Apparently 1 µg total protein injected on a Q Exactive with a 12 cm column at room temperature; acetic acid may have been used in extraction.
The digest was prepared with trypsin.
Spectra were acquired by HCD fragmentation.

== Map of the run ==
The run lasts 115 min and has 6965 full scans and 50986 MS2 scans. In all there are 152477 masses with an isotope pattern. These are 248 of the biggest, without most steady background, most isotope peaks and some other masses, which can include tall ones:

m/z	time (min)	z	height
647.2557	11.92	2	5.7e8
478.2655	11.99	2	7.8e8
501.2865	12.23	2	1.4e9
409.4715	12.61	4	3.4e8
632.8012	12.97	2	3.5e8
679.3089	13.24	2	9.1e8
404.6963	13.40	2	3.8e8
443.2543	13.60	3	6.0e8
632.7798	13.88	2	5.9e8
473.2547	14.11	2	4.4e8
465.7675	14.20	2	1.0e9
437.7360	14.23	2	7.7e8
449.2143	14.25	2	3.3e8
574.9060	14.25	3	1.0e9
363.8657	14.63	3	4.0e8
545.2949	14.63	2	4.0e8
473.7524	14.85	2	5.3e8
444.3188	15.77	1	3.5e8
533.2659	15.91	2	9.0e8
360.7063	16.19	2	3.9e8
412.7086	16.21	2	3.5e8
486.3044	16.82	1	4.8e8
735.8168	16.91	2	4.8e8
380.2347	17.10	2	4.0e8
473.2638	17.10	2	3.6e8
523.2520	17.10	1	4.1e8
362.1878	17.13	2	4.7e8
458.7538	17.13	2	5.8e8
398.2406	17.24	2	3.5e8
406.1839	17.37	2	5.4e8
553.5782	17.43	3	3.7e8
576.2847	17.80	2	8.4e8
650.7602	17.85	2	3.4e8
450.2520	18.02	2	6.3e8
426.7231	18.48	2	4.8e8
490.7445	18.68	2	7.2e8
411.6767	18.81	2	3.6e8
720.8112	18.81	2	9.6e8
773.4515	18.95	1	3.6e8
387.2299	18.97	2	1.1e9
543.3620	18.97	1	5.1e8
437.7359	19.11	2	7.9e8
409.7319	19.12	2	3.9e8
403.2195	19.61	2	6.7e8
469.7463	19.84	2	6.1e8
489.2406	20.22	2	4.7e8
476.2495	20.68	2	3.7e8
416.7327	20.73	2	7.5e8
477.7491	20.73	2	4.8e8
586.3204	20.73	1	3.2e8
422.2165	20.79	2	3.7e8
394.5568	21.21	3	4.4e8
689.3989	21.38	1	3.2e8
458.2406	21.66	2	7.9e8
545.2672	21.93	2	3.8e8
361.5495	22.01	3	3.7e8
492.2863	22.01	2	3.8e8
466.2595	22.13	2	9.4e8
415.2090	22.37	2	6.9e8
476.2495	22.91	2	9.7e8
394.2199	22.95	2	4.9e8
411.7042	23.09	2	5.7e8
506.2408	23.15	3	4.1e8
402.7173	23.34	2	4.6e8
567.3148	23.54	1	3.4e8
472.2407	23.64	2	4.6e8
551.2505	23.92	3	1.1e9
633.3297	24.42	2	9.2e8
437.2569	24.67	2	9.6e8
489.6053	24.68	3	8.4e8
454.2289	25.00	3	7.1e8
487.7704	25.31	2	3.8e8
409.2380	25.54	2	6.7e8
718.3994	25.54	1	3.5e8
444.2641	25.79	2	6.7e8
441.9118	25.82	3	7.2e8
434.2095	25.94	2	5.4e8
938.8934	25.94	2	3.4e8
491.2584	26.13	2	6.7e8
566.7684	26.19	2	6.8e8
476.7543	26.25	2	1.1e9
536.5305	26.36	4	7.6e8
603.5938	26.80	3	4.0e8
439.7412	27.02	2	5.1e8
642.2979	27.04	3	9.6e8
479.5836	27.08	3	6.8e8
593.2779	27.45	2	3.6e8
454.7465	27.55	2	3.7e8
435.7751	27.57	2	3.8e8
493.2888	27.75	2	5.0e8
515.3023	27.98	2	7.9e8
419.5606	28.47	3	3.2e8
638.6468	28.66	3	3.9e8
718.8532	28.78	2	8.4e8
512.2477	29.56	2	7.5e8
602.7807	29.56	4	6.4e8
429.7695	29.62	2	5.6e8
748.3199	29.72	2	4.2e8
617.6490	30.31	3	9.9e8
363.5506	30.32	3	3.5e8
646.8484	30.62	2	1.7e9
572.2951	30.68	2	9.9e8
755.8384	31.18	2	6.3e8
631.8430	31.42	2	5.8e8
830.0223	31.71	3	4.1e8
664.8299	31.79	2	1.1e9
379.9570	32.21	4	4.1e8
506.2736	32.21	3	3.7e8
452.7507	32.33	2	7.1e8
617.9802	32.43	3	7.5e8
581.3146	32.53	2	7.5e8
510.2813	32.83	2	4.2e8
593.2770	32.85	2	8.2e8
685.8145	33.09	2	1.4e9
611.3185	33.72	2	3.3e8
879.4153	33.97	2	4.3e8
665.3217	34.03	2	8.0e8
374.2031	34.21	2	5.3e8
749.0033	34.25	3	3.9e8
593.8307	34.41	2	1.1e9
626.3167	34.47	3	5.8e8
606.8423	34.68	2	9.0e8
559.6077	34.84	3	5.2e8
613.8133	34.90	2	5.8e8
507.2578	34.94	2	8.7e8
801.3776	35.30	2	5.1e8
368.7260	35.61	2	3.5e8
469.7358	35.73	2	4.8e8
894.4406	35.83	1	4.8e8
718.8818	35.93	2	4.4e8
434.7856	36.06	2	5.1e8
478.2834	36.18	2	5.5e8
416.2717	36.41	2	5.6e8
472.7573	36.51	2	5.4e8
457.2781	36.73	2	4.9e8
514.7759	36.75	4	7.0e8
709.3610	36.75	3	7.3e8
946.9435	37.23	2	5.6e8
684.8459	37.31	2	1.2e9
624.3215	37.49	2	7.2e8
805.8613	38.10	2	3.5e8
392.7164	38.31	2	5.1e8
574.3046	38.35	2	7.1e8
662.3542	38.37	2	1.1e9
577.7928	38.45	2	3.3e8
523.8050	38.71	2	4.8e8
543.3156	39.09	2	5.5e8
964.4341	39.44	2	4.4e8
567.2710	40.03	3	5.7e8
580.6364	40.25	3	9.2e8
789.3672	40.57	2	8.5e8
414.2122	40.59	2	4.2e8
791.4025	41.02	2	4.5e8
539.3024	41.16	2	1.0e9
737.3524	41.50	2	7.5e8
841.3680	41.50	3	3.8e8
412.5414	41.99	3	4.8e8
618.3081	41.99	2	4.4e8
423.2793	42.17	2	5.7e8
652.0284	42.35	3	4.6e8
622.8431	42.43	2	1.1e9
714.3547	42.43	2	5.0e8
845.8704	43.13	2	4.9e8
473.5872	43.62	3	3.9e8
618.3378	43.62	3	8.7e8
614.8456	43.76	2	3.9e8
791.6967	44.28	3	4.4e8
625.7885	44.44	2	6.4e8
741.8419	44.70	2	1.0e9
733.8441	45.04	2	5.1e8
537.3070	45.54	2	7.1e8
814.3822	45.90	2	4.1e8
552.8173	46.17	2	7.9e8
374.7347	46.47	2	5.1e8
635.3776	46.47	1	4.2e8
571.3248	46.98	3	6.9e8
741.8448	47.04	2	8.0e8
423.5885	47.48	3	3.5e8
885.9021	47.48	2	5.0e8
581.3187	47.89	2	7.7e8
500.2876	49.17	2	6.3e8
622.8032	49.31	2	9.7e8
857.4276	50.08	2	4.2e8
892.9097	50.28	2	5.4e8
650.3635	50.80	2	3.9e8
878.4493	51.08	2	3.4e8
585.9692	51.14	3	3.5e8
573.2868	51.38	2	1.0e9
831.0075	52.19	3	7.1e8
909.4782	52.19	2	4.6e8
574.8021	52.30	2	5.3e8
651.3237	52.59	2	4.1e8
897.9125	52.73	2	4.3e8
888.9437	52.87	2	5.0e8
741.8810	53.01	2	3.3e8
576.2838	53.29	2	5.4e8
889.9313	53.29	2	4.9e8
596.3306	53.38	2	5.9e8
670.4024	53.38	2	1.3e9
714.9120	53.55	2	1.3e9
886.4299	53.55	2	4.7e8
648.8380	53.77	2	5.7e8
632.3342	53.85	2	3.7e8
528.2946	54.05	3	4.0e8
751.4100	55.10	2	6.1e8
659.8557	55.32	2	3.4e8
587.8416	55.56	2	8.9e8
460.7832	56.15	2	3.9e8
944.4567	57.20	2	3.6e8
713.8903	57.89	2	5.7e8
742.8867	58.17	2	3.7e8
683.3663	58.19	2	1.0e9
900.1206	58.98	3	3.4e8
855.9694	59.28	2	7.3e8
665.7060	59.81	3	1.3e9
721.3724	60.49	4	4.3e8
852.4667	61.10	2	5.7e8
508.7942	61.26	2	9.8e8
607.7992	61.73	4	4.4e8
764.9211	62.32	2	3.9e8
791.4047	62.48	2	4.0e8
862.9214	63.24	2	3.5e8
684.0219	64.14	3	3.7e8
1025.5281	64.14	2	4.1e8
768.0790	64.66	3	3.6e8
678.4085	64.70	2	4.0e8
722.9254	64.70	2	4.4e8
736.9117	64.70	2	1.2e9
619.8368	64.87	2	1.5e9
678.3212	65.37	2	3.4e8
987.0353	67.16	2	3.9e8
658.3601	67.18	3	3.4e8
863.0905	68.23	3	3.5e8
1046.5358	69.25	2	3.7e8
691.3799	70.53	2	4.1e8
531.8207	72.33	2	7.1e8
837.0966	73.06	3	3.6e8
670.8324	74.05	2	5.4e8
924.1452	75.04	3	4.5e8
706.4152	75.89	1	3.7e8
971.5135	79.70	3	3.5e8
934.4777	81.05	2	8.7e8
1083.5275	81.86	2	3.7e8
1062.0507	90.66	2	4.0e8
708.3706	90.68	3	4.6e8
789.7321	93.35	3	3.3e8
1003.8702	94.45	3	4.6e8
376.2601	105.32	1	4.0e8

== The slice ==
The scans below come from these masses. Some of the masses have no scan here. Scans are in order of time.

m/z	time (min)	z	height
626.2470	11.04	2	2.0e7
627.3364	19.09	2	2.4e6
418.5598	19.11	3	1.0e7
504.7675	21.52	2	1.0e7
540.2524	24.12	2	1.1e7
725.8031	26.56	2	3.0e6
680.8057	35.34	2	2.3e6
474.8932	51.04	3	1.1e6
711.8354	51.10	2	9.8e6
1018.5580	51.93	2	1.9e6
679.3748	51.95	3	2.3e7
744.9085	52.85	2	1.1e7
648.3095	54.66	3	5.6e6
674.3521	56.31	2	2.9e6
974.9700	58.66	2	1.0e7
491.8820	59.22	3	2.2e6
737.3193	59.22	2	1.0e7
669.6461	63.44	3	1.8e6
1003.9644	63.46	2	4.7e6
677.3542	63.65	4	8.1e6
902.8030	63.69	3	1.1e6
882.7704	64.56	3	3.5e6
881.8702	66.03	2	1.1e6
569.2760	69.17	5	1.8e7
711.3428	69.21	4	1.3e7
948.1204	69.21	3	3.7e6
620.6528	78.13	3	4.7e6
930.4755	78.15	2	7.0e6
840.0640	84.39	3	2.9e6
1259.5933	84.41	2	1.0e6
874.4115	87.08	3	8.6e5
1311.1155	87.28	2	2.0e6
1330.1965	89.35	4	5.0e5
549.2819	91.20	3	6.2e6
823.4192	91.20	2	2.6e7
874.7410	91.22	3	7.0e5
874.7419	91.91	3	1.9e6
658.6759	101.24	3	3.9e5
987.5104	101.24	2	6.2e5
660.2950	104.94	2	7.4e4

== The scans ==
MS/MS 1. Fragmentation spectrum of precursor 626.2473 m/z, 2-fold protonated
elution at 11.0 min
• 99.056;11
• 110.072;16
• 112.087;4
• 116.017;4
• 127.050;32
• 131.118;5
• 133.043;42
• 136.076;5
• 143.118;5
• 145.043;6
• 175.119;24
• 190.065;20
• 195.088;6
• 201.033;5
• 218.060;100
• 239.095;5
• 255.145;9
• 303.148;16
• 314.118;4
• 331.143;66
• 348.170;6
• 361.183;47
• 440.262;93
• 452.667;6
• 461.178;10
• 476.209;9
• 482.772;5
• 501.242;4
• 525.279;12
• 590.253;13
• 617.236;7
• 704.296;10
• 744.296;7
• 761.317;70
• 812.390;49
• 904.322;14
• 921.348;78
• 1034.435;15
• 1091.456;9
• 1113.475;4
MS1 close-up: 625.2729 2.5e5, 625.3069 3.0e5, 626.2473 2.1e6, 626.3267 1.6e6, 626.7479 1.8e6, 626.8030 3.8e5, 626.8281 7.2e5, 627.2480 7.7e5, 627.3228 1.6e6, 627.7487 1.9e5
Assignment: C[Carbamidomethyl]GLC[Carbamidomethyl]GNNDGER
Confidence: firm
Peak labels:
y1+	175.119
y3+	361.183
y4+	476.209
y5+	590.253
y6+	704.296
y7+	761.317
y8+	921.348
y8++	461.178
y9+	1034.435
y10+	1091.456
b2+	218.060
b3+	331.143
y7-NH3+	744.296
y8-NH3+	904.322
y8-NH3++	452.667
a1+	133.043
a2+	190.065
a3+	303.148
precursor-H2O++	617.236
R-NH3 immonium	112.087

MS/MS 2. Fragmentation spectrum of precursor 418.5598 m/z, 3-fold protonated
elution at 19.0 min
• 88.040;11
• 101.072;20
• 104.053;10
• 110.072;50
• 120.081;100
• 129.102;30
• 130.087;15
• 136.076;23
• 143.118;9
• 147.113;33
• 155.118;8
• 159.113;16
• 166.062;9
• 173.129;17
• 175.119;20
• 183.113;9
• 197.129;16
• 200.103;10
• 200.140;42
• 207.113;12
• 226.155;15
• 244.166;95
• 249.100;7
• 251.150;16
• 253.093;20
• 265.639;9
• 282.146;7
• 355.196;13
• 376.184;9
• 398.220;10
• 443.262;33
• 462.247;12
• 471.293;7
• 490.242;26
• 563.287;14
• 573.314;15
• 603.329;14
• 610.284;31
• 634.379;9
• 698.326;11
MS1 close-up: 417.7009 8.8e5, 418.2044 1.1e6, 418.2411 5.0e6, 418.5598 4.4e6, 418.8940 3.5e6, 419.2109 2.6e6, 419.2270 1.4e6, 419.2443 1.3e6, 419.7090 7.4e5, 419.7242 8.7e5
Assignment: FIHDQGLAQPK
Confidence: firm
Peak labels:
y1+	147.113
y2+	244.166
y4+	443.262
b3+	398.220
b6+	698.326
y1-H2O+	129.102
y1-NH3+	130.087
y2-H2O+	226.155
y3-NH3+	355.196
internal AQ	200.103
internal IH	251.150
internal HD	253.093
D immonium	88.040
Q immonium	101.072
H immonium	110.072
F immonium	120.081

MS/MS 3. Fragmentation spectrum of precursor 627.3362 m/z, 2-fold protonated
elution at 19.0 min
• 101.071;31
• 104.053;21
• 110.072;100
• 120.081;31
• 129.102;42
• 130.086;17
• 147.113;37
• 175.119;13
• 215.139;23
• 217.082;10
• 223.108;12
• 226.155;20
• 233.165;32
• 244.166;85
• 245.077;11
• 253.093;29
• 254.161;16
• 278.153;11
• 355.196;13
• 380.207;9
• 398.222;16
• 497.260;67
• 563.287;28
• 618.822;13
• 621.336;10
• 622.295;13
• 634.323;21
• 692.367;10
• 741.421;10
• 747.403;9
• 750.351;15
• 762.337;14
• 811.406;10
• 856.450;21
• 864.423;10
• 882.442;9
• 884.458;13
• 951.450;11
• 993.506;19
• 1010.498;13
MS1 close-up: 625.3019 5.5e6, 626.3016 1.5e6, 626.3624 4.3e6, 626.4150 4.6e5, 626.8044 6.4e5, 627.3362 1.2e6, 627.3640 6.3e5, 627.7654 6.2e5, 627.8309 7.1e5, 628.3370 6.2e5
The same neutral mass as scan 2, in a different charge state and at about the same time. The peaks in common include that scan's b3+, y1+ and y2+.
Assignment: FIHDQGLAQPK
Confidence: firm
Peak labels:
y1+	147.113
y2+	244.166
y7+	741.421
y8+	856.450
y9+	993.506
y9++	497.260
b3+	398.222
b7+	811.406
b8+	882.442
b9+	1010.498
y1-H2O+	129.102
y1-NH3+	130.086
y2-H2O+	226.155
y3-NH3+	355.196
b3-H2O+	380.207
b8-H2O+	864.423
a2+	233.165
precursor-NH3++	618.822
internal HD	253.093
Q immonium	101.071
H immonium	110.072
F immonium	120.081
Another precursor seems to contribute: EIQHLAPSTMK, 2+, precursor 627.83. Ions: y2+ 278.153, y5+ 563.287, b5+ 621.336, y6+ 634.323, b6+ 692.367, y7+ 747.403, y8+ 884.458

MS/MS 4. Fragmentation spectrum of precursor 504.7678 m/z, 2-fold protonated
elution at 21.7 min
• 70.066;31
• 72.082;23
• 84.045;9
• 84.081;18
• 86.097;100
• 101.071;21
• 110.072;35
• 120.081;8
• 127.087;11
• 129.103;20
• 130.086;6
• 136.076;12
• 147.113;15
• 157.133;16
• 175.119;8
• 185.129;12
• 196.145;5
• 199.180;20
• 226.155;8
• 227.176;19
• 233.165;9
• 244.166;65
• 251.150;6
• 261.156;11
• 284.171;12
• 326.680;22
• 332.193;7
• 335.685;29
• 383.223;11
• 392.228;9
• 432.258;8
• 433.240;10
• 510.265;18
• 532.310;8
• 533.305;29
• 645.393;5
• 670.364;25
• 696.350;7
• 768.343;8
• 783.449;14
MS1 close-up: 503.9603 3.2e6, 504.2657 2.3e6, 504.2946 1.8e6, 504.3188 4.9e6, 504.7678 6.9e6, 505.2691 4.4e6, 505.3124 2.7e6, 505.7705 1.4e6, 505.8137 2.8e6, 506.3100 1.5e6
Assignment: LAQWPEHK
Confidence: fair
Peak labels:
y1+	147.113
y2+	284.171
y4+	510.265
y5+	696.350
b2+	185.129
y1-H2O+	129.103
y1-NH3+	130.086
a2+	157.133
P immonium	70.066
E-H2O immonium	84.045
K-NH3 immonium	84.081
L/I immonium	86.097
Q immonium	101.071
H immonium	110.072

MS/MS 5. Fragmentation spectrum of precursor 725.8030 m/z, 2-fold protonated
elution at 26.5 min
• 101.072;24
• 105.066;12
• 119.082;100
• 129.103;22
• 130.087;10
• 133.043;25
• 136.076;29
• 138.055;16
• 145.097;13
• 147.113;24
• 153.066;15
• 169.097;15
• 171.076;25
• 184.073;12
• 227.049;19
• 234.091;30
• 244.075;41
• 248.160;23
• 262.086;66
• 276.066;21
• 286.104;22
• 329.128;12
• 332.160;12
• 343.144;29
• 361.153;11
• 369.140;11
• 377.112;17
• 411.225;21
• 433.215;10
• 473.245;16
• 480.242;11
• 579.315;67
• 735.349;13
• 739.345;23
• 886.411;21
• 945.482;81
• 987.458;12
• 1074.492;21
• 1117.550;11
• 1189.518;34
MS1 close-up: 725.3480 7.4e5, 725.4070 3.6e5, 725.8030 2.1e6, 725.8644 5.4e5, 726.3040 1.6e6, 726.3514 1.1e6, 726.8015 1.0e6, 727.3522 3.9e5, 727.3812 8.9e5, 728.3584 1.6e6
Assignment: TC[Carbamidomethyl]DSTFC[Carbamidomethyl]PAYTK
Confidence: firm
Peak labels:
y1+	147.113
y2+	248.160
y3+	411.225
y5+	579.315
y6+	739.345
y7+	886.411
y8+	987.458
y9+	1074.492
y10+	1189.518
b2+	262.086
b3+	377.112
y1-H2O+	129.103
y1-NH3+	130.087
b2-H2O+	244.075
a2+	234.091
internal PA	169.097
internal C[Carbamidomethyl]D	276.066
internal C[Carbamidomethyl]PA	329.128
internal PAY	332.160
C(cam) immonium	133.043
Y immonium	136.076

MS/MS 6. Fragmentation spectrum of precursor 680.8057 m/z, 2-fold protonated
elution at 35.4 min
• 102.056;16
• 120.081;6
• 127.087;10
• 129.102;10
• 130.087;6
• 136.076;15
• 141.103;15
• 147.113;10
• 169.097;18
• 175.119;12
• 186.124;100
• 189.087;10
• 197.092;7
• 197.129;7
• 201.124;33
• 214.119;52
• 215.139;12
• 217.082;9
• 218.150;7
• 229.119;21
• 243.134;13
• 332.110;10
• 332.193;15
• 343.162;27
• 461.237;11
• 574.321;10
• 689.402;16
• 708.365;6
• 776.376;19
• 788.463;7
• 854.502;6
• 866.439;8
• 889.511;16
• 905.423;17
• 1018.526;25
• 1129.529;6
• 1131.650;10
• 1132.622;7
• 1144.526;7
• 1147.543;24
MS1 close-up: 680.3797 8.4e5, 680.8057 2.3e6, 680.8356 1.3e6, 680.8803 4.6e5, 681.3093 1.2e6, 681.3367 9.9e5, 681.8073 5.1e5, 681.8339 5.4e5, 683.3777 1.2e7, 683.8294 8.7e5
Assignment: SEDYSAYQIER
Confidence: fair
Peak labels:
y1+	175.119
y5+	708.365
y7+	866.439
y9+	1144.526
b2+	217.082
b3+	332.110
a2+	189.087
E immonium	102.056
Y immonium	136.076

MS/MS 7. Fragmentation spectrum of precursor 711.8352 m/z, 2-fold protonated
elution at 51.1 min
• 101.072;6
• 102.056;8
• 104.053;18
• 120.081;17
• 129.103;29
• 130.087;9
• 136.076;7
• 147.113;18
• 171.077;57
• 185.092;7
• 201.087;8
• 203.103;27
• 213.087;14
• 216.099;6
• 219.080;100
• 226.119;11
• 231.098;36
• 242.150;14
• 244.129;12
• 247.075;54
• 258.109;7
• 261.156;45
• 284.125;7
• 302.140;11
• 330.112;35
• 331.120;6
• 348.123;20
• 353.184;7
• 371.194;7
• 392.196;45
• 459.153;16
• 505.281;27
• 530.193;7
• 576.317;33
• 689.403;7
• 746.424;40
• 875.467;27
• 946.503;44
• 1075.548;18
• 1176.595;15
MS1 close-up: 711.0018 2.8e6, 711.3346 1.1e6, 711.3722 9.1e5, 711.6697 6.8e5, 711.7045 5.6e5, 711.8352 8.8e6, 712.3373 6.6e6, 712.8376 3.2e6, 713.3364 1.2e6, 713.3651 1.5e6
Assignment: DMTEAEGLALMNK
Confidence: firm
Peak labels:
y1+	147.113
y2+	261.156
y3+	392.196
y4+	505.281
y5+	576.317
y6+	689.403
y7+	746.424
y8+	875.467
y9+	946.503
y10+	1075.548
y11+	1176.595
b2+	247.075
b3+	348.123
y1-H2O+	129.103
y1-NH3+	130.087
y2-NH3+	244.129
b3-H2O+	330.112
b4-H2O+	459.153
b5-H2O+	530.193
a2+	219.080
internal EA	201.087
internal TE-CO	203.103
internal TE-H2O	213.087
internal TE	231.098
internal GLA	242.150
internal AEG	258.109
internal AEGL	371.194
E immonium	102.056
M immonium	104.053

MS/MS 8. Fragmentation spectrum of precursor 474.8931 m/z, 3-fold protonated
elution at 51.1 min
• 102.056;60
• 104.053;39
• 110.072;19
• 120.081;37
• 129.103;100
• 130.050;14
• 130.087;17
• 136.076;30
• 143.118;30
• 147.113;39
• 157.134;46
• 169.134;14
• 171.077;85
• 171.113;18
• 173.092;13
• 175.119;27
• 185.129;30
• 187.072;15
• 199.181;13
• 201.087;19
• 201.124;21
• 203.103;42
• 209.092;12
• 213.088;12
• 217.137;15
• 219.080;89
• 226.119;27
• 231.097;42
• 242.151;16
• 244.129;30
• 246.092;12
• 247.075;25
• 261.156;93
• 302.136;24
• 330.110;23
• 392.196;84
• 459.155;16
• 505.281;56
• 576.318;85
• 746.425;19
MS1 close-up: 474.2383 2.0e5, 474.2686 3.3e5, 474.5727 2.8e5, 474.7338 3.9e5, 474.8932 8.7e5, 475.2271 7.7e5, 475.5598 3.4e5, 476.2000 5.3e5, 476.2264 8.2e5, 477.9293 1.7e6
Same neutral mass as scan 7, at another charge and at about the same time. Shared peaks include scan 7's b2+, y1+, y2+, y3+, y4+, y5+ and y7+.
Assignment: DMTEAEGLALMNK
Confidence: firm
Peak labels:
y1+	147.113
y2+	261.156
y3+	392.196
y4+	505.281
y5+	576.318
y7+	746.425
b2+	247.075
y1-H2O+	129.103
y1-NH3+	130.087
y2-NH3+	244.129
b3-H2O+	330.110
b4-H2O+	459.155
a2+	219.080
internal GL-CO	143.118
internal LA-CO	157.134
internal GL	171.113
internal EA-CO	173.092
internal LA	185.129
internal EG	187.072
internal EA	201.087
internal TE-CO	203.103
internal TE-H2O	213.088
internal TE	231.097
internal GLA	242.151
internal MN	246.092
internal TEA	302.136
E immonium	102.056
M immonium	104.053

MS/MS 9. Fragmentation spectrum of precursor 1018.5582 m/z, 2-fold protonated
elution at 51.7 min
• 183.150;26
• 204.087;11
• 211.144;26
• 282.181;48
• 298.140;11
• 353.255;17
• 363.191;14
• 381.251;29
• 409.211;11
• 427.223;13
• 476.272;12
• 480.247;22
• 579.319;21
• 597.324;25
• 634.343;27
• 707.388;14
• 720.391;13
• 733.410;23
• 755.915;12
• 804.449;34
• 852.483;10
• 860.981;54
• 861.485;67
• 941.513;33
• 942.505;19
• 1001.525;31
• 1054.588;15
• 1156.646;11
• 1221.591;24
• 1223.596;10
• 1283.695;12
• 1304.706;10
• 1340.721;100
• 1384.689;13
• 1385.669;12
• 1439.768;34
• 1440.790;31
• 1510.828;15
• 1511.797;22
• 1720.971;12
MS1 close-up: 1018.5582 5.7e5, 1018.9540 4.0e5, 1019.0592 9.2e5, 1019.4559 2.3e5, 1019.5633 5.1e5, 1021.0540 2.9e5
Assignment: VSEPLAVGQTIHAVGTLSEK
Confidence: firm
Peak labels:
y3+	363.191
y4+	476.272
y6+	634.343
y7+	733.410
y8+	804.449
y9+	941.513
y10+	1054.588
y12+	1283.695
y13+	1340.721
y14+	1439.768
y14++	720.391
y15+	1510.828
y15++	755.915
y17+	1720.971
y17++	860.981
b6+	597.324
y17-NH3++	852.483
b3-H2O+	298.140
b6-H2O+	579.319
internal PL-CO	183.150
internal PL	211.144
internal PLA	282.181
internal PLAV	381.251
internal SEPL	427.223
y17++ M+1	861.485

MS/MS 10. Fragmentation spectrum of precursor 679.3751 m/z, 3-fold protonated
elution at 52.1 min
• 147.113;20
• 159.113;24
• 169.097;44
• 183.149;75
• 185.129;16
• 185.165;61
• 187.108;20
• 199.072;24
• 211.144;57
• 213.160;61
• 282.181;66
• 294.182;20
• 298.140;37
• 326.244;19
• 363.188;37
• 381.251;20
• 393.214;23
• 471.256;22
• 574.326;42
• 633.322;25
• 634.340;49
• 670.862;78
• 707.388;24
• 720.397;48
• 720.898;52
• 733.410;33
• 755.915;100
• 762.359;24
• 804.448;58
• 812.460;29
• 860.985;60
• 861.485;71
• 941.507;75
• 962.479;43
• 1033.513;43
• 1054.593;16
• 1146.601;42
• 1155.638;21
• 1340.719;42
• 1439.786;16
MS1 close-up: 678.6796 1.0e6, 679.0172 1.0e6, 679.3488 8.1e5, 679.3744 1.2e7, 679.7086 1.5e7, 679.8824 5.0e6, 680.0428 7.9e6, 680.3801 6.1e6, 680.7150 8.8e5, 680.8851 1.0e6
The same neutral mass as scan 9, in a different charge state and at about the same time. Shared peaks include that scan's y8+, y9+, y10+, y13+, y14+, y14++, y15++ and y17++.
Assignment: VSEPLAVGQTIHAVGTLSEK
Confidence: firm
Peak labels:
y1+	147.113
y3+	363.188
y6+	634.340
y7+	733.410
y8+	804.448
y9+	941.507
y9++	471.256
y10+	1054.593
y11+	1155.638
y13+	1340.719
y13++	670.862
y14+	1439.786
y14++	720.397
y15++	755.915
y16++	812.460
y17++	860.985
y17+++	574.326
b2+	187.108
b2-H2O+	169.097
b3-H2O+	298.140
a2+	159.113
internal PL-CO	183.149
internal LA	185.129
internal PL	211.144
internal PLA	282.181
internal PLAV	381.251
y14++ M+1	720.898
y17++ M+1	861.485

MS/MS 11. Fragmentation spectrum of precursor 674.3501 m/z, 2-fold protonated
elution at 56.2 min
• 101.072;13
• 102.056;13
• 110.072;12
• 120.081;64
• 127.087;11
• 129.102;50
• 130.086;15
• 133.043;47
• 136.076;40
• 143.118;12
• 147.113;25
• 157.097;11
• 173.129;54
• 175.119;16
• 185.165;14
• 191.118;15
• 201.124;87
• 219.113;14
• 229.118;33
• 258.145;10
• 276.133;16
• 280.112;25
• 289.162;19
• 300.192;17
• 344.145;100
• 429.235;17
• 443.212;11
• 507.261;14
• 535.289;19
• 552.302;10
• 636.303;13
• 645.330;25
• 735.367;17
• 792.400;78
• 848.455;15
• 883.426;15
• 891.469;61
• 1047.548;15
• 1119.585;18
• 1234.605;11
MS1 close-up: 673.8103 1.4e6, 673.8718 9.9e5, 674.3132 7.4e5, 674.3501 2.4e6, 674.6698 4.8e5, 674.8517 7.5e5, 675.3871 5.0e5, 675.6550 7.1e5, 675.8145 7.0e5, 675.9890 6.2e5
Assignment: IDDIVFNLENR
Confidence: firm
Peak labels:
y1+	175.119
y2+	289.162
y5+	645.330
y6+	792.400
y7+	891.469
y9+	1119.585
y10+	1234.605
b2+	229.118
b3+	344.145
a2+	201.124
internal DDIV	443.212
E immonium	102.056
F immonium	120.081

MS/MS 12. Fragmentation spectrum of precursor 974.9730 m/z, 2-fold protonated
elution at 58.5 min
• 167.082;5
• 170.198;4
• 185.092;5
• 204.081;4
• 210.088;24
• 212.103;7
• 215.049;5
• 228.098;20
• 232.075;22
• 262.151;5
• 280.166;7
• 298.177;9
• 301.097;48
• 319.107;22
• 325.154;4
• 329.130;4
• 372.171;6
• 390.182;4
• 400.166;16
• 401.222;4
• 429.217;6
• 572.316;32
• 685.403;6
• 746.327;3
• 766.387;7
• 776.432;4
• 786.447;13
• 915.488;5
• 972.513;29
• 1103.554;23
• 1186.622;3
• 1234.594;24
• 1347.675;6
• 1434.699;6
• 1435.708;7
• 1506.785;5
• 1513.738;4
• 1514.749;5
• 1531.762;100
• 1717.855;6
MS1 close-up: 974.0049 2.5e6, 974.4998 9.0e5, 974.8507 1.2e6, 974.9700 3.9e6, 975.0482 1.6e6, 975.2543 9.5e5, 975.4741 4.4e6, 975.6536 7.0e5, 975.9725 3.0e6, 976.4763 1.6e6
Assignment: AC[Carbamidomethyl]SVPSLMMGETLPNVSR
Confidence: firm
Peak labels:
y2+	262.151
y5+	572.316
y6+	685.403
y7+	786.447
y8+	915.488
y9+	972.513
y10+	1103.554
y11+	1234.594
y12+	1347.675
y13+	1434.699
y14+	1531.762
y14++	766.387
y16+	1717.855
b2+	232.075
b3+	319.107
y14-H2O+	1513.738
y14-NH3+	1514.749
b3-H2O+	301.097
b4-H2O+	400.166
a2+	204.081
internal PS-H2O	167.082
internal PS	185.092
internal PN	212.103
internal PSL-H2O	280.166
internal PSL	298.177
internal PSLM	429.217
y13+ M+1	1435.708

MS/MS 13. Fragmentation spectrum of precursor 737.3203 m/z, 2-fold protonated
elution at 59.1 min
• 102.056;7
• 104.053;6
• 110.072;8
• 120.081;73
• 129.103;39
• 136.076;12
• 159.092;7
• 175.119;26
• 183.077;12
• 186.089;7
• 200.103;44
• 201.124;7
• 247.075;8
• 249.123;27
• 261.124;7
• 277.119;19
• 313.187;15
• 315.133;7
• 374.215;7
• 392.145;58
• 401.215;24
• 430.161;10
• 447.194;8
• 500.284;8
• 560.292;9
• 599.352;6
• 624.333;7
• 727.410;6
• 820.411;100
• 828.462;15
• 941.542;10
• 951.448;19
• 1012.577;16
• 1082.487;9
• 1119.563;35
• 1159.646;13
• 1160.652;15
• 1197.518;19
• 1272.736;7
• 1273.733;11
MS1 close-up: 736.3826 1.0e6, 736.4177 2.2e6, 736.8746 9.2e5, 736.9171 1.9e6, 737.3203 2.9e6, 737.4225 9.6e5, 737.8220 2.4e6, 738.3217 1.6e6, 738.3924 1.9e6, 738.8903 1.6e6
Assignment: FEDMMPYWAQR
Confidence: firm
Peak labels:
y1+	175.119
y3+	374.215
y4+	560.292
y6+	820.411
y7+	951.448
y8+	1082.487
y9+	1197.518
b2+	277.119
b3+	392.145
a2+	249.123
internal AQ	200.103
internal DM	247.075
internal PY	261.124
E immonium	102.056
M immonium	104.053
F immonium	120.081
Y immonium	136.076
W immonium	159.092

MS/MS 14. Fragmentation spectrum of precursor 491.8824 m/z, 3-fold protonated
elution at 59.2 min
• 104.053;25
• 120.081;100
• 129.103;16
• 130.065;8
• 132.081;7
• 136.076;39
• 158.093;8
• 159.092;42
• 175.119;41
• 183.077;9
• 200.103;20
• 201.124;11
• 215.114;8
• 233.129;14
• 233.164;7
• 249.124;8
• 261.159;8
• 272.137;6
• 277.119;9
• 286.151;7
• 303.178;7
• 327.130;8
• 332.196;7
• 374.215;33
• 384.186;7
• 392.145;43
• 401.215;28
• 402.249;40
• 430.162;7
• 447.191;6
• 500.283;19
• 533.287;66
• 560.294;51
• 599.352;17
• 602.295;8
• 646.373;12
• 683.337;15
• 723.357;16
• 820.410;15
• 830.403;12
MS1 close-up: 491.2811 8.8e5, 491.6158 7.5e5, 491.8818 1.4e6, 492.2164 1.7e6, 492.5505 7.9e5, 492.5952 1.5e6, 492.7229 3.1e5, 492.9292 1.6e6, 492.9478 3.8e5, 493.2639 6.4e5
The same neutral mass as scan 13, in a different charge state and at about the same time. Recurring here: scan 13's b2+, b3+, y1+, y3+, y4+ and y6+.
Assignment: FEDMMPYWAQR
Confidence: firm
Peak labels:
y1+	175.119
y2+	303.178
y3+	374.215
y4+	560.294
y5+	723.357
y6+	820.410
b2+	277.119
b3+	392.145
y1-NH3+	158.093
y2-NH3+	286.151
y4-NH3++	272.137
a2+	249.124
internal AQ	200.103
M immonium	104.053
F immonium	120.081
Y immonium	136.076
W immonium	159.092

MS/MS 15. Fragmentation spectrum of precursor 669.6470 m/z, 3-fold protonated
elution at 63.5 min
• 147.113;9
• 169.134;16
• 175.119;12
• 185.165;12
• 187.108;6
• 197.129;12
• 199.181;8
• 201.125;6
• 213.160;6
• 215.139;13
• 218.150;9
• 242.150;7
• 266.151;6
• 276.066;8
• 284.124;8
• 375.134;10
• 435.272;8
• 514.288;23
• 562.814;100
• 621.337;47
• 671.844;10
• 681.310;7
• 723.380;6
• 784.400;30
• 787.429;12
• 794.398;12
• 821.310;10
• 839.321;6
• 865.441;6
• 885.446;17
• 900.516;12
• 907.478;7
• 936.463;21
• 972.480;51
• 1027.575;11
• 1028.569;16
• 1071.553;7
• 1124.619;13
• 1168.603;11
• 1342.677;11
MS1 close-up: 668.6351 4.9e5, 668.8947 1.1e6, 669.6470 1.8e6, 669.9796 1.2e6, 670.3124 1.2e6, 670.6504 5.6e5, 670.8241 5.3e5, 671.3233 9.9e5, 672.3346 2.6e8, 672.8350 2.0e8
Assignment: VDC[Carbamidomethyl]FSETPVSTYGEFLR
Confidence: firm
Peak labels:
y1+	175.119
y3+	435.272
y5+	621.337
y6+	784.400
y7+	885.446
y8+	972.480
y9+	1071.553
y10+	1168.603
b3+	375.134
b7+	839.321
b7-H2O+	821.310
a2+	187.108

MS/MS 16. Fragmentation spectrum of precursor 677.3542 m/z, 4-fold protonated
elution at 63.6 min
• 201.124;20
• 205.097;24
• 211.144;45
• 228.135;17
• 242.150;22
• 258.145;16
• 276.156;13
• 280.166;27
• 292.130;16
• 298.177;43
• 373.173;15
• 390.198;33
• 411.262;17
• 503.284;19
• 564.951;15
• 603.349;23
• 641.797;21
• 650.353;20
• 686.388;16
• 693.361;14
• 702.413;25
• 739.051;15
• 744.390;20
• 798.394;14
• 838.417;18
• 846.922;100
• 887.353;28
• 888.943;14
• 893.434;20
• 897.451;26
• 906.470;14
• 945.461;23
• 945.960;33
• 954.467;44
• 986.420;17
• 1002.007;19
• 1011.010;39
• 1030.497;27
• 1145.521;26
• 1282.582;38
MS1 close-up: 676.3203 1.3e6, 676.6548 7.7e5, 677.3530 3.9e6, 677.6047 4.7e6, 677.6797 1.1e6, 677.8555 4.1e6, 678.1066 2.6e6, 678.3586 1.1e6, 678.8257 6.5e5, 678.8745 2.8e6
Assignment: AIGFSPIINTPSLLHDHNEFLNEK
Confidence: firm
Peak labels:
y2+	276.156
y3+	390.198
y4+	503.284
y5+	650.353
y7+	893.434
y8+	1030.497
y9+	1145.521
y10+	1282.582
y10++	641.797
y13++	798.394
y14++	846.922
y14+++	564.951
y15++	897.451
y16++	954.467
y17++	1011.010
y19+++	744.390
b3+	242.150
b7+	686.388
y2-H2O+	258.145
y3-NH3+	373.173
y14-NH3++	838.417
y16-H2O++	945.461
y16-NH3++	945.960
y17-H2O++	1002.007
internal SL	201.124
internal GF	205.097
internal PI	211.144
internal IN	228.135
internal SPI-H2O	280.166
internal GFS	292.130
internal SPI	298.177
internal SPII	411.262
Another precursor seems to contribute: HEFVDSDGVQTLVTALNGK, 3+, precursor 677.35. Ions: y6+ 603.349, y7+ 702.413, b8+ 887.353, b9+ 986.420

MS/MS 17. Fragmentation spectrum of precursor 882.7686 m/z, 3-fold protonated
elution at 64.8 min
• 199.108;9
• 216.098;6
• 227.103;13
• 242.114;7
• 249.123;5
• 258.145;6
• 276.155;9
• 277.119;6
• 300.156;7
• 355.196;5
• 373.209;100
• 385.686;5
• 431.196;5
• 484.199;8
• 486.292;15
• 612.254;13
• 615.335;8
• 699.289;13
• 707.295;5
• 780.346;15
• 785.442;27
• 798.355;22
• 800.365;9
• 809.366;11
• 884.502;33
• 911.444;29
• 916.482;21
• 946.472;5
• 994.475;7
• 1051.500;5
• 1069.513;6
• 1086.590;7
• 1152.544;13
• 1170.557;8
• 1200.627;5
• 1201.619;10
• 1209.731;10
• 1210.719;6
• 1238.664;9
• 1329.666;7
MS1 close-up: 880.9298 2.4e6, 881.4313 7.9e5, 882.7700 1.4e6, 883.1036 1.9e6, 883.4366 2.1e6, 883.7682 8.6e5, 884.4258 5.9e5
Assignment: SQMHQSVITGTFENGLMGIEIPEK
Confidence: firm
Peak labels:
y2+	276.155
y3+	373.209
y4+	486.292
y5+	615.335
y7+	785.442
y8+	916.482
y10+	1086.590
y11+	1200.627
y12+	1329.666
b2+	216.098
b4+	484.199
b5+	612.254
b6+	699.289
b7+	798.355
b8+	911.444
b10+	1069.513
b11+	1170.557
b15++	809.366
y2-H2O+	258.145
y3-H2O+	355.196
b7-H2O+	780.346
b9-H2O+	994.475
b10-H2O+	1051.500
b11-H2O+	1152.544
b15-H2O++	800.365
internal PE-CO	199.108
internal PE	227.103
internal TF	249.123
internal FE	277.119
internal GIE	300.156
internal MGIE	431.196

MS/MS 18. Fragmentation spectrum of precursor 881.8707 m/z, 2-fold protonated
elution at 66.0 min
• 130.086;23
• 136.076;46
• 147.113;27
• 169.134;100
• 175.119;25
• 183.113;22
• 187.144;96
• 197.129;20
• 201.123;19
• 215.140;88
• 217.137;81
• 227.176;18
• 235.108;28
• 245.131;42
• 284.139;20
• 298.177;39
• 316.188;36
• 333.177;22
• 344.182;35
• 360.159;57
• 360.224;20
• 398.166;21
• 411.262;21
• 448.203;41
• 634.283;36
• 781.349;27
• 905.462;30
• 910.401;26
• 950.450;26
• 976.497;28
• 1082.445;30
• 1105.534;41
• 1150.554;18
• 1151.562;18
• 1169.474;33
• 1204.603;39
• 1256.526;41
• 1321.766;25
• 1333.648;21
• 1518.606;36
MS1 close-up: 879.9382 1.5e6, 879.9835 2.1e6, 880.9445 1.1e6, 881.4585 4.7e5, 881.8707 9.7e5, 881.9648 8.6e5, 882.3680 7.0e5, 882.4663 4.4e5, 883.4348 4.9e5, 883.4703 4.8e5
Assignment: LMDFSSGDEFWDDAK
Confidence: firm
Peak labels:
y1+	147.113
y3+	333.177
y4+	448.203
y5+	634.283
y6+	781.349
y7+	910.401
y9+	1082.445
y10+	1169.474
y13+	1518.606
b2+	245.131
b3+	360.159
y1-NH3+	130.086
y2-NH3+	201.123
a2+	217.137

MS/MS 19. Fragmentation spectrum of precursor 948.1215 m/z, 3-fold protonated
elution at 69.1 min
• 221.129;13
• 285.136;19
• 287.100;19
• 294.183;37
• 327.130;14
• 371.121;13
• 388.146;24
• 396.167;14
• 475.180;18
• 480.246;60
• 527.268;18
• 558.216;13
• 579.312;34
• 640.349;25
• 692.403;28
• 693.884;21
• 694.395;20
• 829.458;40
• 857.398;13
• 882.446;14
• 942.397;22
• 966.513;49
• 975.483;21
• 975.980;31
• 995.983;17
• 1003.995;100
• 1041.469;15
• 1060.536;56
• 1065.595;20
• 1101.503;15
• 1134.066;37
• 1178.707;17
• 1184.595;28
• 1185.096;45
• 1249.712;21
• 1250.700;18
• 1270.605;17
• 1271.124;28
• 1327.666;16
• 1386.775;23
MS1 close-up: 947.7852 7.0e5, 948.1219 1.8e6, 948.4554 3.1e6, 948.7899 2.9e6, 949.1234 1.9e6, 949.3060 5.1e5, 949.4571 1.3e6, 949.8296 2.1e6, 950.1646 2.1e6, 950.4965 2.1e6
Assignment: STNGDTFLGGEDFDHALVHHLVGEFK
Confidence: firm
Peak labels:
y2+	294.183
y4+	480.246
y5+	579.312
y6+	692.403
y7+	829.458
y8+	966.513
y9+	1065.595
y11+	1249.712
y12+	1386.775
y12++	693.884
y15++	882.446
y17++	975.483
y18++	1003.995
y19++	1060.536
y20++	1134.066
y21++	1184.595
y23++	1270.605
b5+	475.180
b6-H2O+	558.216
internal NGD	287.100
internal TNGD	388.146
y17++ M+1	975.980
y21++ M+1	1185.096

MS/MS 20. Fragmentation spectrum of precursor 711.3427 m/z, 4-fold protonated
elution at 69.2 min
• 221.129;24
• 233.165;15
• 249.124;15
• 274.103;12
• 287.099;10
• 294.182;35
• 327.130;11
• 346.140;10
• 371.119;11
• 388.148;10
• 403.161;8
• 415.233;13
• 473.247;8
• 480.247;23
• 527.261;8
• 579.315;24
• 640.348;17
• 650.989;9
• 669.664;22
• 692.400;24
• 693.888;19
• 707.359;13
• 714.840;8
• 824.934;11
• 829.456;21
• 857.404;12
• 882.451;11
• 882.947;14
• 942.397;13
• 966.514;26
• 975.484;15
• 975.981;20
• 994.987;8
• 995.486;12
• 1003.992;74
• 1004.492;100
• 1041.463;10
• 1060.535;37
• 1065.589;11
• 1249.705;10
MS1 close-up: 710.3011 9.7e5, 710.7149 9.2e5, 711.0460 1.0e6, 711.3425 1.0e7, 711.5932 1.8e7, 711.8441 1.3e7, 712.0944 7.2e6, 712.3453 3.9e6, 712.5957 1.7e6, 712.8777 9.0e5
Same neutral mass as scan 19, in a different charge state and at about the same time. Recurring here: scan 19's y8+, y9+, y11+, y12++, y15++, y17++, y18++ and y19++.
Assignment: STNGDTFLGGEDFDHALVHHLVGEFK
Confidence: firm
Peak labels:
y2+	294.182
y4+	480.247
y5+	579.315
y6+	692.400
y7+	829.456
y7++	415.233
y8+	966.514
y9+	1065.589
y11+	1249.705
y12++	693.888
y14++	824.934
y15++	882.451
y17++	975.484
y18++	1003.992
y18+++	669.664
y19++	1060.535
y19+++	707.359
y18-H2O++	994.987
y18-NH3++	995.486
internal TF-CO	221.129
internal TF	249.124
internal GDT	274.103
internal NGD	287.099
internal TNGD	388.148
y15++ M+1	882.947
y17++ M+1	975.981
y18++ M+1	1004.492

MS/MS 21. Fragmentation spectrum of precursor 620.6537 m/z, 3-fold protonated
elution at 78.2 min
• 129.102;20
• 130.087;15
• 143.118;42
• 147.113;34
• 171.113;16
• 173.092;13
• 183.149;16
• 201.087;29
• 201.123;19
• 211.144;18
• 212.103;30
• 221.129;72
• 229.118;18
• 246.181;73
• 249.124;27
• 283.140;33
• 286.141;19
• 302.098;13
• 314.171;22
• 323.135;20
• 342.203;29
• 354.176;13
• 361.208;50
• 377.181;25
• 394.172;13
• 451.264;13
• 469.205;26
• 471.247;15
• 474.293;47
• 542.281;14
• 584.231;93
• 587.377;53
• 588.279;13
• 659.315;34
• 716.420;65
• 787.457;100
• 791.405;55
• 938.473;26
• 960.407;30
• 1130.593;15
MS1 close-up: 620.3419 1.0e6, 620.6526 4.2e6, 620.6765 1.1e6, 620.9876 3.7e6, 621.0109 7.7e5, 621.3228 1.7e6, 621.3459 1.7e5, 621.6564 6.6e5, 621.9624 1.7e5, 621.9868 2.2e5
Assignment: TFQPNAADDLAELLDVK
Confidence: firm
Peak labels:
y1+	147.113
y2+	246.181
y3+	361.208
y4+	474.293
y5+	587.377
y6+	716.420
y7+	787.457
y10+	1130.593
b2+	249.124
b3+	377.181
b5+	588.279
b6+	659.315
b9+	960.407
y1-H2O+	129.102
y1-NH3+	130.087
a2+	221.129
internal AE-CO	173.092
internal AE	201.087
internal DL-CO	201.123
internal PN	212.103
internal DL	229.118
internal PNA	283.140
internal ADD	302.098
internal LAE	314.171
internal LLD	342.203
internal PNAA	354.176
internal PNAAD	469.205
internal ELLD	471.247
internal PNAADD	584.231

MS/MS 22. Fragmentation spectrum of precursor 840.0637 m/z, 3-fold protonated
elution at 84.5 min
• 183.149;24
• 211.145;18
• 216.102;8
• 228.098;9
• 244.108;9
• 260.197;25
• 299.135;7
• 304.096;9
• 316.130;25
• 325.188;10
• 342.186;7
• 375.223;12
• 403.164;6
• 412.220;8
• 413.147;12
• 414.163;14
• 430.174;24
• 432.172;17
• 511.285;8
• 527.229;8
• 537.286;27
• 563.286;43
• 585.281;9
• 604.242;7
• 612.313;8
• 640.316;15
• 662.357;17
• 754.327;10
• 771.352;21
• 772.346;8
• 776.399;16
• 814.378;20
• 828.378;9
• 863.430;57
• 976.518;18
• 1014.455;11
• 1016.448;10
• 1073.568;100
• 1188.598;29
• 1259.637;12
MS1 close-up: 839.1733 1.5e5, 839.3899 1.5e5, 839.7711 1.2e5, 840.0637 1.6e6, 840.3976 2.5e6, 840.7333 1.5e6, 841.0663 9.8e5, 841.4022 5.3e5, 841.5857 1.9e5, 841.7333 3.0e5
Assignment: WENPLMGWSGTADPLSNVGMDLK
Confidence: firm
Peak labels:
y2+	260.197
y3+	375.223
y5+	563.286
y6+	662.357
y7+	776.399
y8+	863.430
y9+	976.518
y10+	1073.568
y10++	537.286
y11+	1188.598
y12+	1259.637
b2+	316.130
b3+	430.174
b4+	527.229
b5+	640.316
b6+	771.352
b7+	828.378
b8+	1014.455
b3-NH3+	413.147
b6-NH3+	754.327
a5+	612.313
internal PL-CO	183.149
internal PL	211.145
internal GW	244.108
internal GMD	304.096
internal NPL	325.188
internal PLM	342.186
internal VGMD	403.164
internal PLSN	412.220

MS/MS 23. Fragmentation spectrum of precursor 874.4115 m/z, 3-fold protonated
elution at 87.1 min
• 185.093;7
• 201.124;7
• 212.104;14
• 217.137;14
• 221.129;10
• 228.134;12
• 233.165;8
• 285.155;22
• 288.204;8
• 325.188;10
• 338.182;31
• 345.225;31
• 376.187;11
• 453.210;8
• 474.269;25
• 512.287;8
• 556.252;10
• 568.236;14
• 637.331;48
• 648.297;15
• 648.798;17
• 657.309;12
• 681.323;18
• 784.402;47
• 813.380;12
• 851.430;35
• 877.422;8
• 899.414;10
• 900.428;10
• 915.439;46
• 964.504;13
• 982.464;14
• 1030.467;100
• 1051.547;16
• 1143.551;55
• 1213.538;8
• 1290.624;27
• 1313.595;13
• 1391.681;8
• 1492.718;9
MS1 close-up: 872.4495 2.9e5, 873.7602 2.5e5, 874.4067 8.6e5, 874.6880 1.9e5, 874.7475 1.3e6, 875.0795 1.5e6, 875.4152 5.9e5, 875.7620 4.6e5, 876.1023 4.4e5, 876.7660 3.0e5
Assignment: LNGLNGSNETETTFIDMFYEGLR
Confidence: firm
Peak labels:
y2+	288.204
y3+	345.225
y4+	474.269
y5+	637.331
y6+	784.402
y7+	915.439
y8+	1030.467
y9+	1143.551
y10+	1290.624
y11+	1391.681
y12+	1492.718
b2+	228.134
b3+	285.155
b5+	512.287
b9+	899.414
b10-H2O+	982.464
b12-NH3+	1213.538
b13-H2O+	1313.595
internal FID	376.187
Another precursor seems to contribute: MLPNLMELDLSNNSSLGLLDDYR, 3+, precursor 875.10. Ions: y2+ 338.182, y3+ 453.210, y4+ 568.236, y5+ 681.323, y7+ 851.430, y9+ 1051.547

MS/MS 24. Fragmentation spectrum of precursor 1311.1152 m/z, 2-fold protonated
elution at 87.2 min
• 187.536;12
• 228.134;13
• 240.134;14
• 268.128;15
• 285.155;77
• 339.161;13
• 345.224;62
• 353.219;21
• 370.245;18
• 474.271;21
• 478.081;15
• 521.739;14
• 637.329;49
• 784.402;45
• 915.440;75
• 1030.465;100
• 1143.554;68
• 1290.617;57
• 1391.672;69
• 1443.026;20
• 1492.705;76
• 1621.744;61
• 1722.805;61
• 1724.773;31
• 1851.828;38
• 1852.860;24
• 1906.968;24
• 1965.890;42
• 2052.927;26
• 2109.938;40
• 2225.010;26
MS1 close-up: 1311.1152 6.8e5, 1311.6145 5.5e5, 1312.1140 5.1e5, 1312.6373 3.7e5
Same neutral mass as scan 23, in a different charge state and at about the same time. The peaks in common include scan 23's y5+, y6+, y7+, y8+, y9+, y10+, y11+ and y12+.
Assignment: LNGLNGSNETETTFIDMFYEGLR
Confidence: firm
Peak labels:
y3+	345.224
y4+	474.271
y5+	637.329
y6+	784.402
y7+	915.440
y8+	1030.465
y9+	1143.554
y10+	1290.617
y11+	1391.672
y12+	1492.705
y13+	1621.744
y14+	1722.805
y15+	1851.828
y16+	1965.890
y17+	2052.927
y18+	2109.938
b2+	228.134
b3+	285.155
b3-NH3+	268.128

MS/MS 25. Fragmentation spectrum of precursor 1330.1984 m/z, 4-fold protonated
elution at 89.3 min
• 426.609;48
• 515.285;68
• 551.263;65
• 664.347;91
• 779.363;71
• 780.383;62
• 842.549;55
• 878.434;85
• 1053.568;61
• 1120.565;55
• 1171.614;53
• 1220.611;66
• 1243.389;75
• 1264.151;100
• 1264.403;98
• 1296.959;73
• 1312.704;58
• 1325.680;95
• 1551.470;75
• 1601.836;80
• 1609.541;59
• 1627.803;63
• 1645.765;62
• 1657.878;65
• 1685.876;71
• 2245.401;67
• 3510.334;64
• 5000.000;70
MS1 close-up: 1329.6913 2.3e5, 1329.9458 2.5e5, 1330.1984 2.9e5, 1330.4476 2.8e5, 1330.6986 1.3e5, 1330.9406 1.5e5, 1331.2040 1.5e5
Assignment: no peptide assigned

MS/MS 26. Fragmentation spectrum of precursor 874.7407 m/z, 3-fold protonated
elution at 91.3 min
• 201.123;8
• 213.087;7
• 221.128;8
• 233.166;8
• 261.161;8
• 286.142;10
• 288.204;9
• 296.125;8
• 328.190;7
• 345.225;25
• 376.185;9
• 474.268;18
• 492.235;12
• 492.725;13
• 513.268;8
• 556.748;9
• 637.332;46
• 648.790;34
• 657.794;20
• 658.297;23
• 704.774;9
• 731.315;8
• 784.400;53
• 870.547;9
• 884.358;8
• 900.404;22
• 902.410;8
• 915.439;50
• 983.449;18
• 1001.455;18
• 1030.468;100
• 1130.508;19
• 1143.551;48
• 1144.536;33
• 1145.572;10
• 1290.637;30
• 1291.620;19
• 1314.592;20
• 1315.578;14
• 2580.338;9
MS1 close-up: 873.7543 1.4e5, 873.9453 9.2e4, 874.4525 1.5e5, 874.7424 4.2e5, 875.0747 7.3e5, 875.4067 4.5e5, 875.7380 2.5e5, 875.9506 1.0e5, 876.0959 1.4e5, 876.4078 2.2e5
Relative to scan 24, this peptide measures about 0.98 Da heavier. The peaks in common include scan 24's y3+, y4+, y5+, y6+, y7+, y8+ and y9+. Moved by the same mass: that scan's b3+ to 286.142.
Assignment: LN[Deamidated]GLNGSNETETTFIDMFYEGLR
Confidence: good
Other possibilities: LNGLN[Deamidated]GSNETETTFIDMFYEGLR [speculative]
The peaks do not settle the modification site.
Peak labels, assuming the first:
y2+	288.204
y3+	345.225
y4+	474.268
y5+	637.332
y6+	784.400
y7+	915.439
y8+	1030.468
y9+	1143.551
y16++	983.449
b3+	286.142
b5+	513.268
b9+	900.404
b10+	1001.455
b11+	1130.508
b13-H2O+	1314.592
b13-NH3+	1315.578
a2+	201.123
internal FI-CO	233.166
internal FI	261.161
internal FID	376.185

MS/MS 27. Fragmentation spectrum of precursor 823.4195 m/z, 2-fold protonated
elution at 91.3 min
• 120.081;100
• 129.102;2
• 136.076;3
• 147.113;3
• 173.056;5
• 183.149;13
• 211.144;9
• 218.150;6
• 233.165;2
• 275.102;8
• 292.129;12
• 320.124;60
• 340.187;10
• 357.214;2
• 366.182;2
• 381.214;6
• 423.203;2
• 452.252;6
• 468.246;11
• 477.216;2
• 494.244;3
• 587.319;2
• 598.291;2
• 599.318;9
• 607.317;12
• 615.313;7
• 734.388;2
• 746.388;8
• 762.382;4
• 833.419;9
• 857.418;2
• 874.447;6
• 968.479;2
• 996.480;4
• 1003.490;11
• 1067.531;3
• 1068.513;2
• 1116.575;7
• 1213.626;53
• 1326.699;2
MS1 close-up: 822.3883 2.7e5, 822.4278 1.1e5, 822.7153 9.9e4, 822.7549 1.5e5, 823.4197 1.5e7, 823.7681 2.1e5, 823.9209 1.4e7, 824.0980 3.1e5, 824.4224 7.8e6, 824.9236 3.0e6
Assignment: DGFIPLEQFFAYAK
Confidence: firm
Peak labels:
y1+	147.113
y2+	218.150
y3+	381.214
y4+	452.252
y5+	599.318
y6+	746.388
y7+	874.447
y8+	1003.490
y9+	1116.575
y10+	1213.626
y10++	607.317
y11+	1326.699
b2+	173.056
b3+	320.124
y1-H2O+	129.102
y7-NH3+	857.418
a3+	292.129
internal IP-CO	183.149
internal IP	211.144
internal PLE	340.187
internal FFA	366.182
internal QFF	423.203
internal PLEQ	468.246
internal QFFA	494.244
internal PLEQF	615.313
internal PLEQFF	762.382
F immonium	120.081
Y immonium	136.076

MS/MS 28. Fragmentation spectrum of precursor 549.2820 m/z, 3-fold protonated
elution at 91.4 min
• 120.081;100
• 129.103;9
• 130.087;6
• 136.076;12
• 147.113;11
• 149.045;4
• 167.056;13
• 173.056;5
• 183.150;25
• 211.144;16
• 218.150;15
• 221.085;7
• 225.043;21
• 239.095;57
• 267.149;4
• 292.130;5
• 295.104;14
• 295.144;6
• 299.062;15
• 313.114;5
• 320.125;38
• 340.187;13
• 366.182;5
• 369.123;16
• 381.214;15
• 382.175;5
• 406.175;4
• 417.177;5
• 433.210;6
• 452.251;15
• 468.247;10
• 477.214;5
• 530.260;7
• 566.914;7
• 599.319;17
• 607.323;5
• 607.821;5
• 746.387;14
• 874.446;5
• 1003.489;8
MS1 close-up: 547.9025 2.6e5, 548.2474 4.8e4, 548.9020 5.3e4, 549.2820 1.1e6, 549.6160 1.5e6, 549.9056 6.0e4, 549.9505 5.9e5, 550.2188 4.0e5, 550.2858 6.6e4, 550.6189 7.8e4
Same neutral mass as scan 27, in a different charge state and at about the same time. Shared peaks include scan 27's y2+, y3+, y4+, y5+, y6+, y7+, y8+ and y10++.
Assignment: DGFIPLEQFFAYAK
Confidence: firm
Peak labels:
y1+	147.113
y2+	218.150
y3+	381.214
y4+	452.251
y5+	599.319
y6+	746.387
y7+	874.446
y8+	1003.489
y10++	607.323
b2+	173.056
b3+	320.125
b4+	433.210
b5+	530.260
y1-H2O+	129.103
y1-NH3+	130.087
a3+	292.130
internal IP-CO	183.150
internal IP	211.144
internal FF-CO	267.149
internal FF	295.144
internal PLE	340.187
internal FFA	366.182
internal FAY	382.175
internal PLEQ	468.247
F immonium	120.081
Y immonium	136.076
y10++ M+1	607.821

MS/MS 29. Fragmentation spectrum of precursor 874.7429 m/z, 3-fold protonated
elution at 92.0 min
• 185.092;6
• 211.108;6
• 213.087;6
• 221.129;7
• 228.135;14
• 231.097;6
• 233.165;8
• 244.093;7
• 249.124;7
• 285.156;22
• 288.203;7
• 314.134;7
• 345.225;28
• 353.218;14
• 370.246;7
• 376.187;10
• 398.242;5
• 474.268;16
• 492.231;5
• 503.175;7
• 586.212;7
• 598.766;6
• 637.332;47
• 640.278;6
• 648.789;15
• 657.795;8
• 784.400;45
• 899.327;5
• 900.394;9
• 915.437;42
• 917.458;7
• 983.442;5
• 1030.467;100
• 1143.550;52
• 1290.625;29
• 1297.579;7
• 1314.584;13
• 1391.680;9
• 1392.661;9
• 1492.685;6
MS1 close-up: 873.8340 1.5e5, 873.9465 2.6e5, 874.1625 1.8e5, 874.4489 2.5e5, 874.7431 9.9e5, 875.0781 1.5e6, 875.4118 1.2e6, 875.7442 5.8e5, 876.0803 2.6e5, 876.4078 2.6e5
The same precursor as scan 26. A modification may sit on another residue here, which would move the fragments between the two sites. Recurring here: that scan's y3+, y4+, y5+, y6+, y7+, y8+, y9+ and y16++.
Assignment: LNGLN[Deamidated]GSNETETTFIDMFYEGLR
Confidence: tentative
Other possibilities: LNGLNGSN[Deamidated]ETETTFIDMFYEGLR [speculative]
The peaks do not settle the modification site.
Peak labels, assuming the first:
y2+	288.203
y3+	345.225
y4+	474.268
y5+	637.332
y6+	784.400
y7+	915.437
y8+	1030.467
y9+	1143.550
y10+	1290.625
y11+	1391.680
y16++	983.442
b2+	228.135
b3+	285.156
b4+	398.242
b9+	900.394
b2-NH3+	211.108
b13-H2O+	1314.584
a4+	370.246
internal ET-H2O	213.087
internal TF-CO	221.129
internal ET	231.097
internal NE	244.093
internal TF	249.124
internal FID	376.187

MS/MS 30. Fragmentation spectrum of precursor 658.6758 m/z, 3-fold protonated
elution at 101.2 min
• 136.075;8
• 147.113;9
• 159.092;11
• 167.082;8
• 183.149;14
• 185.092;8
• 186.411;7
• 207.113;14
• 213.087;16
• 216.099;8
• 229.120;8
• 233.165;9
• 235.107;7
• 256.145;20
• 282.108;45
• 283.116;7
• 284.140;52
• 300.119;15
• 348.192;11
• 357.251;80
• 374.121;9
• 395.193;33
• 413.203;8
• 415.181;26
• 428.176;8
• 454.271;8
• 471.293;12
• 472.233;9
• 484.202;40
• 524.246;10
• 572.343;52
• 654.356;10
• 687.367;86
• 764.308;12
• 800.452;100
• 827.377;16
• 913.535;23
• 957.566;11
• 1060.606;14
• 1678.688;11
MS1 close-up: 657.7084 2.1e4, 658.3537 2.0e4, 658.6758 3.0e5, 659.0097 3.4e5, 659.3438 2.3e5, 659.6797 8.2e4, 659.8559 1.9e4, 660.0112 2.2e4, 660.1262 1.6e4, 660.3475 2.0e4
Assignment: DPSIPWMSFLLDTNPLK
Confidence: firm
Peak labels:
y1+	147.113
y3+	357.251
y4+	471.293
y5+	572.343
y6+	687.367
y7+	800.452
y8+	913.535
y9+	1060.606
b2+	213.087
b3+	300.119
b4+	413.203
b7+	827.377
y4-NH3+	454.271
b3-H2O+	282.108
b4-H2O+	395.193
a2+	185.092
internal SF-CO	207.113
internal TN	216.099
internal LD	229.120
internal SF	235.107
internal PW-CO	256.145
internal PW	284.140
internal SFL	348.192
internal PWM	415.181
internal DTNP	428.176
W immonium	159.092

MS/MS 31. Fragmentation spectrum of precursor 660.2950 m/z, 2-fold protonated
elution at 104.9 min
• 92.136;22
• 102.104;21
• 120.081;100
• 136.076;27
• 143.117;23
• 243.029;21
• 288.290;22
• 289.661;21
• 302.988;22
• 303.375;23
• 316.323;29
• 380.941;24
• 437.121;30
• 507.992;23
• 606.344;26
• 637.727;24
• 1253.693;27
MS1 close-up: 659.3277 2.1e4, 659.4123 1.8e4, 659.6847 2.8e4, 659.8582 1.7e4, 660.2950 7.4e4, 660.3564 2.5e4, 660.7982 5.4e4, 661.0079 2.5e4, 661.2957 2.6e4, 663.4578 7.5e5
Assignment: QC[Carbamidomethyl]M[Oxidation]MFSATLSK
Confidence: speculative
Other possibilities: QC[Carbamidomethyl]MM[Oxidation]FSATLSK [speculative]
The peaks do not settle the modification site.
Peak labels, assuming the first:
y6+	606.344
F immonium	120.081

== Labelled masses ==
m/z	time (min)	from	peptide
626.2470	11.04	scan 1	C[Carbamidomethyl]GLC[Carbamidomethyl]GNNDGER
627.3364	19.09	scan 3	FIHDQGLAQPK
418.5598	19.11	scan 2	FIHDQGLAQPK
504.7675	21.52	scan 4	LAQWPEHK (uncertain)
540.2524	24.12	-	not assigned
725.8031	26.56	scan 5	TC[Carbamidomethyl]DSTFC[Carbamidomethyl]PAYTK
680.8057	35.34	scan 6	SEDYSAYQIER (uncertain)
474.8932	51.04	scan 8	DMTEAEGLALMNK
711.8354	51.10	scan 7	DMTEAEGLALMNK
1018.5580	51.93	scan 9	VSEPLAVGQTIHAVGTLSEK
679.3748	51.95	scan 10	VSEPLAVGQTIHAVGTLSEK
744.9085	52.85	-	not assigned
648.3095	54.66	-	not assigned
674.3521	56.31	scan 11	IDDIVFNLENR
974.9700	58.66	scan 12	AC[Carbamidomethyl]SVPSLMMGETLPNVSR
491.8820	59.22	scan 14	FEDMMPYWAQR
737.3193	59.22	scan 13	FEDMMPYWAQR
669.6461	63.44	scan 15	VDC[Carbamidomethyl]FSETPVSTYGEFLR
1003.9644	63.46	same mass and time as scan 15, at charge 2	VDC[Carbamidomethyl]FSETPVSTYGEFLR
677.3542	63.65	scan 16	AIGFSPIINTPSLLHDHNEFLNEK
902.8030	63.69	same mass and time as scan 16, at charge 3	AIGFSPIINTPSLLHDHNEFLNEK
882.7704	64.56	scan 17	SQMHQSVITGTFENGLMGIEIPEK
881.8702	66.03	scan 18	LMDFSSGDEFWDDAK
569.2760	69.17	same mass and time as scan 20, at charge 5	STNGDTFLGGEDFDHALVHHLVGEFK
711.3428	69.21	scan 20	STNGDTFLGGEDFDHALVHHLVGEFK
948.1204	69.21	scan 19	STNGDTFLGGEDFDHALVHHLVGEFK
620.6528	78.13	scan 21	TFQPNAADDLAELLDVK
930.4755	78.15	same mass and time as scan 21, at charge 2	TFQPNAADDLAELLDVK
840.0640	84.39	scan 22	WENPLMGWSGTADPLSNVGMDLK
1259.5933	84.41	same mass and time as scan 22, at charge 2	WENPLMGWSGTADPLSNVGMDLK
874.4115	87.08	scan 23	LNGLNGSNETETTFIDMFYEGLR
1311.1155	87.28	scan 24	LNGLNGSNETETTFIDMFYEGLR
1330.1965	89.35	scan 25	not assigned
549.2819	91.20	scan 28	DGFIPLEQFFAYAK
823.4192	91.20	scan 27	DGFIPLEQFFAYAK
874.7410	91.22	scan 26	LN[Deamidated]GLNGSNETETTFIDMFYEGLR (site uncertain)
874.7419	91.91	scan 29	LNGLN[Deamidated]GSNETETTFIDMFYEGLR (site uncertain)
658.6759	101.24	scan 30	DPSIPWMSFLLDTNPLK
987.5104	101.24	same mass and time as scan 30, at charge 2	DPSIPWMSFLLDTNPLK
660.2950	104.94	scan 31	QC[Carbamidomethyl]M[Oxidation]MFSATLSK (only a guess)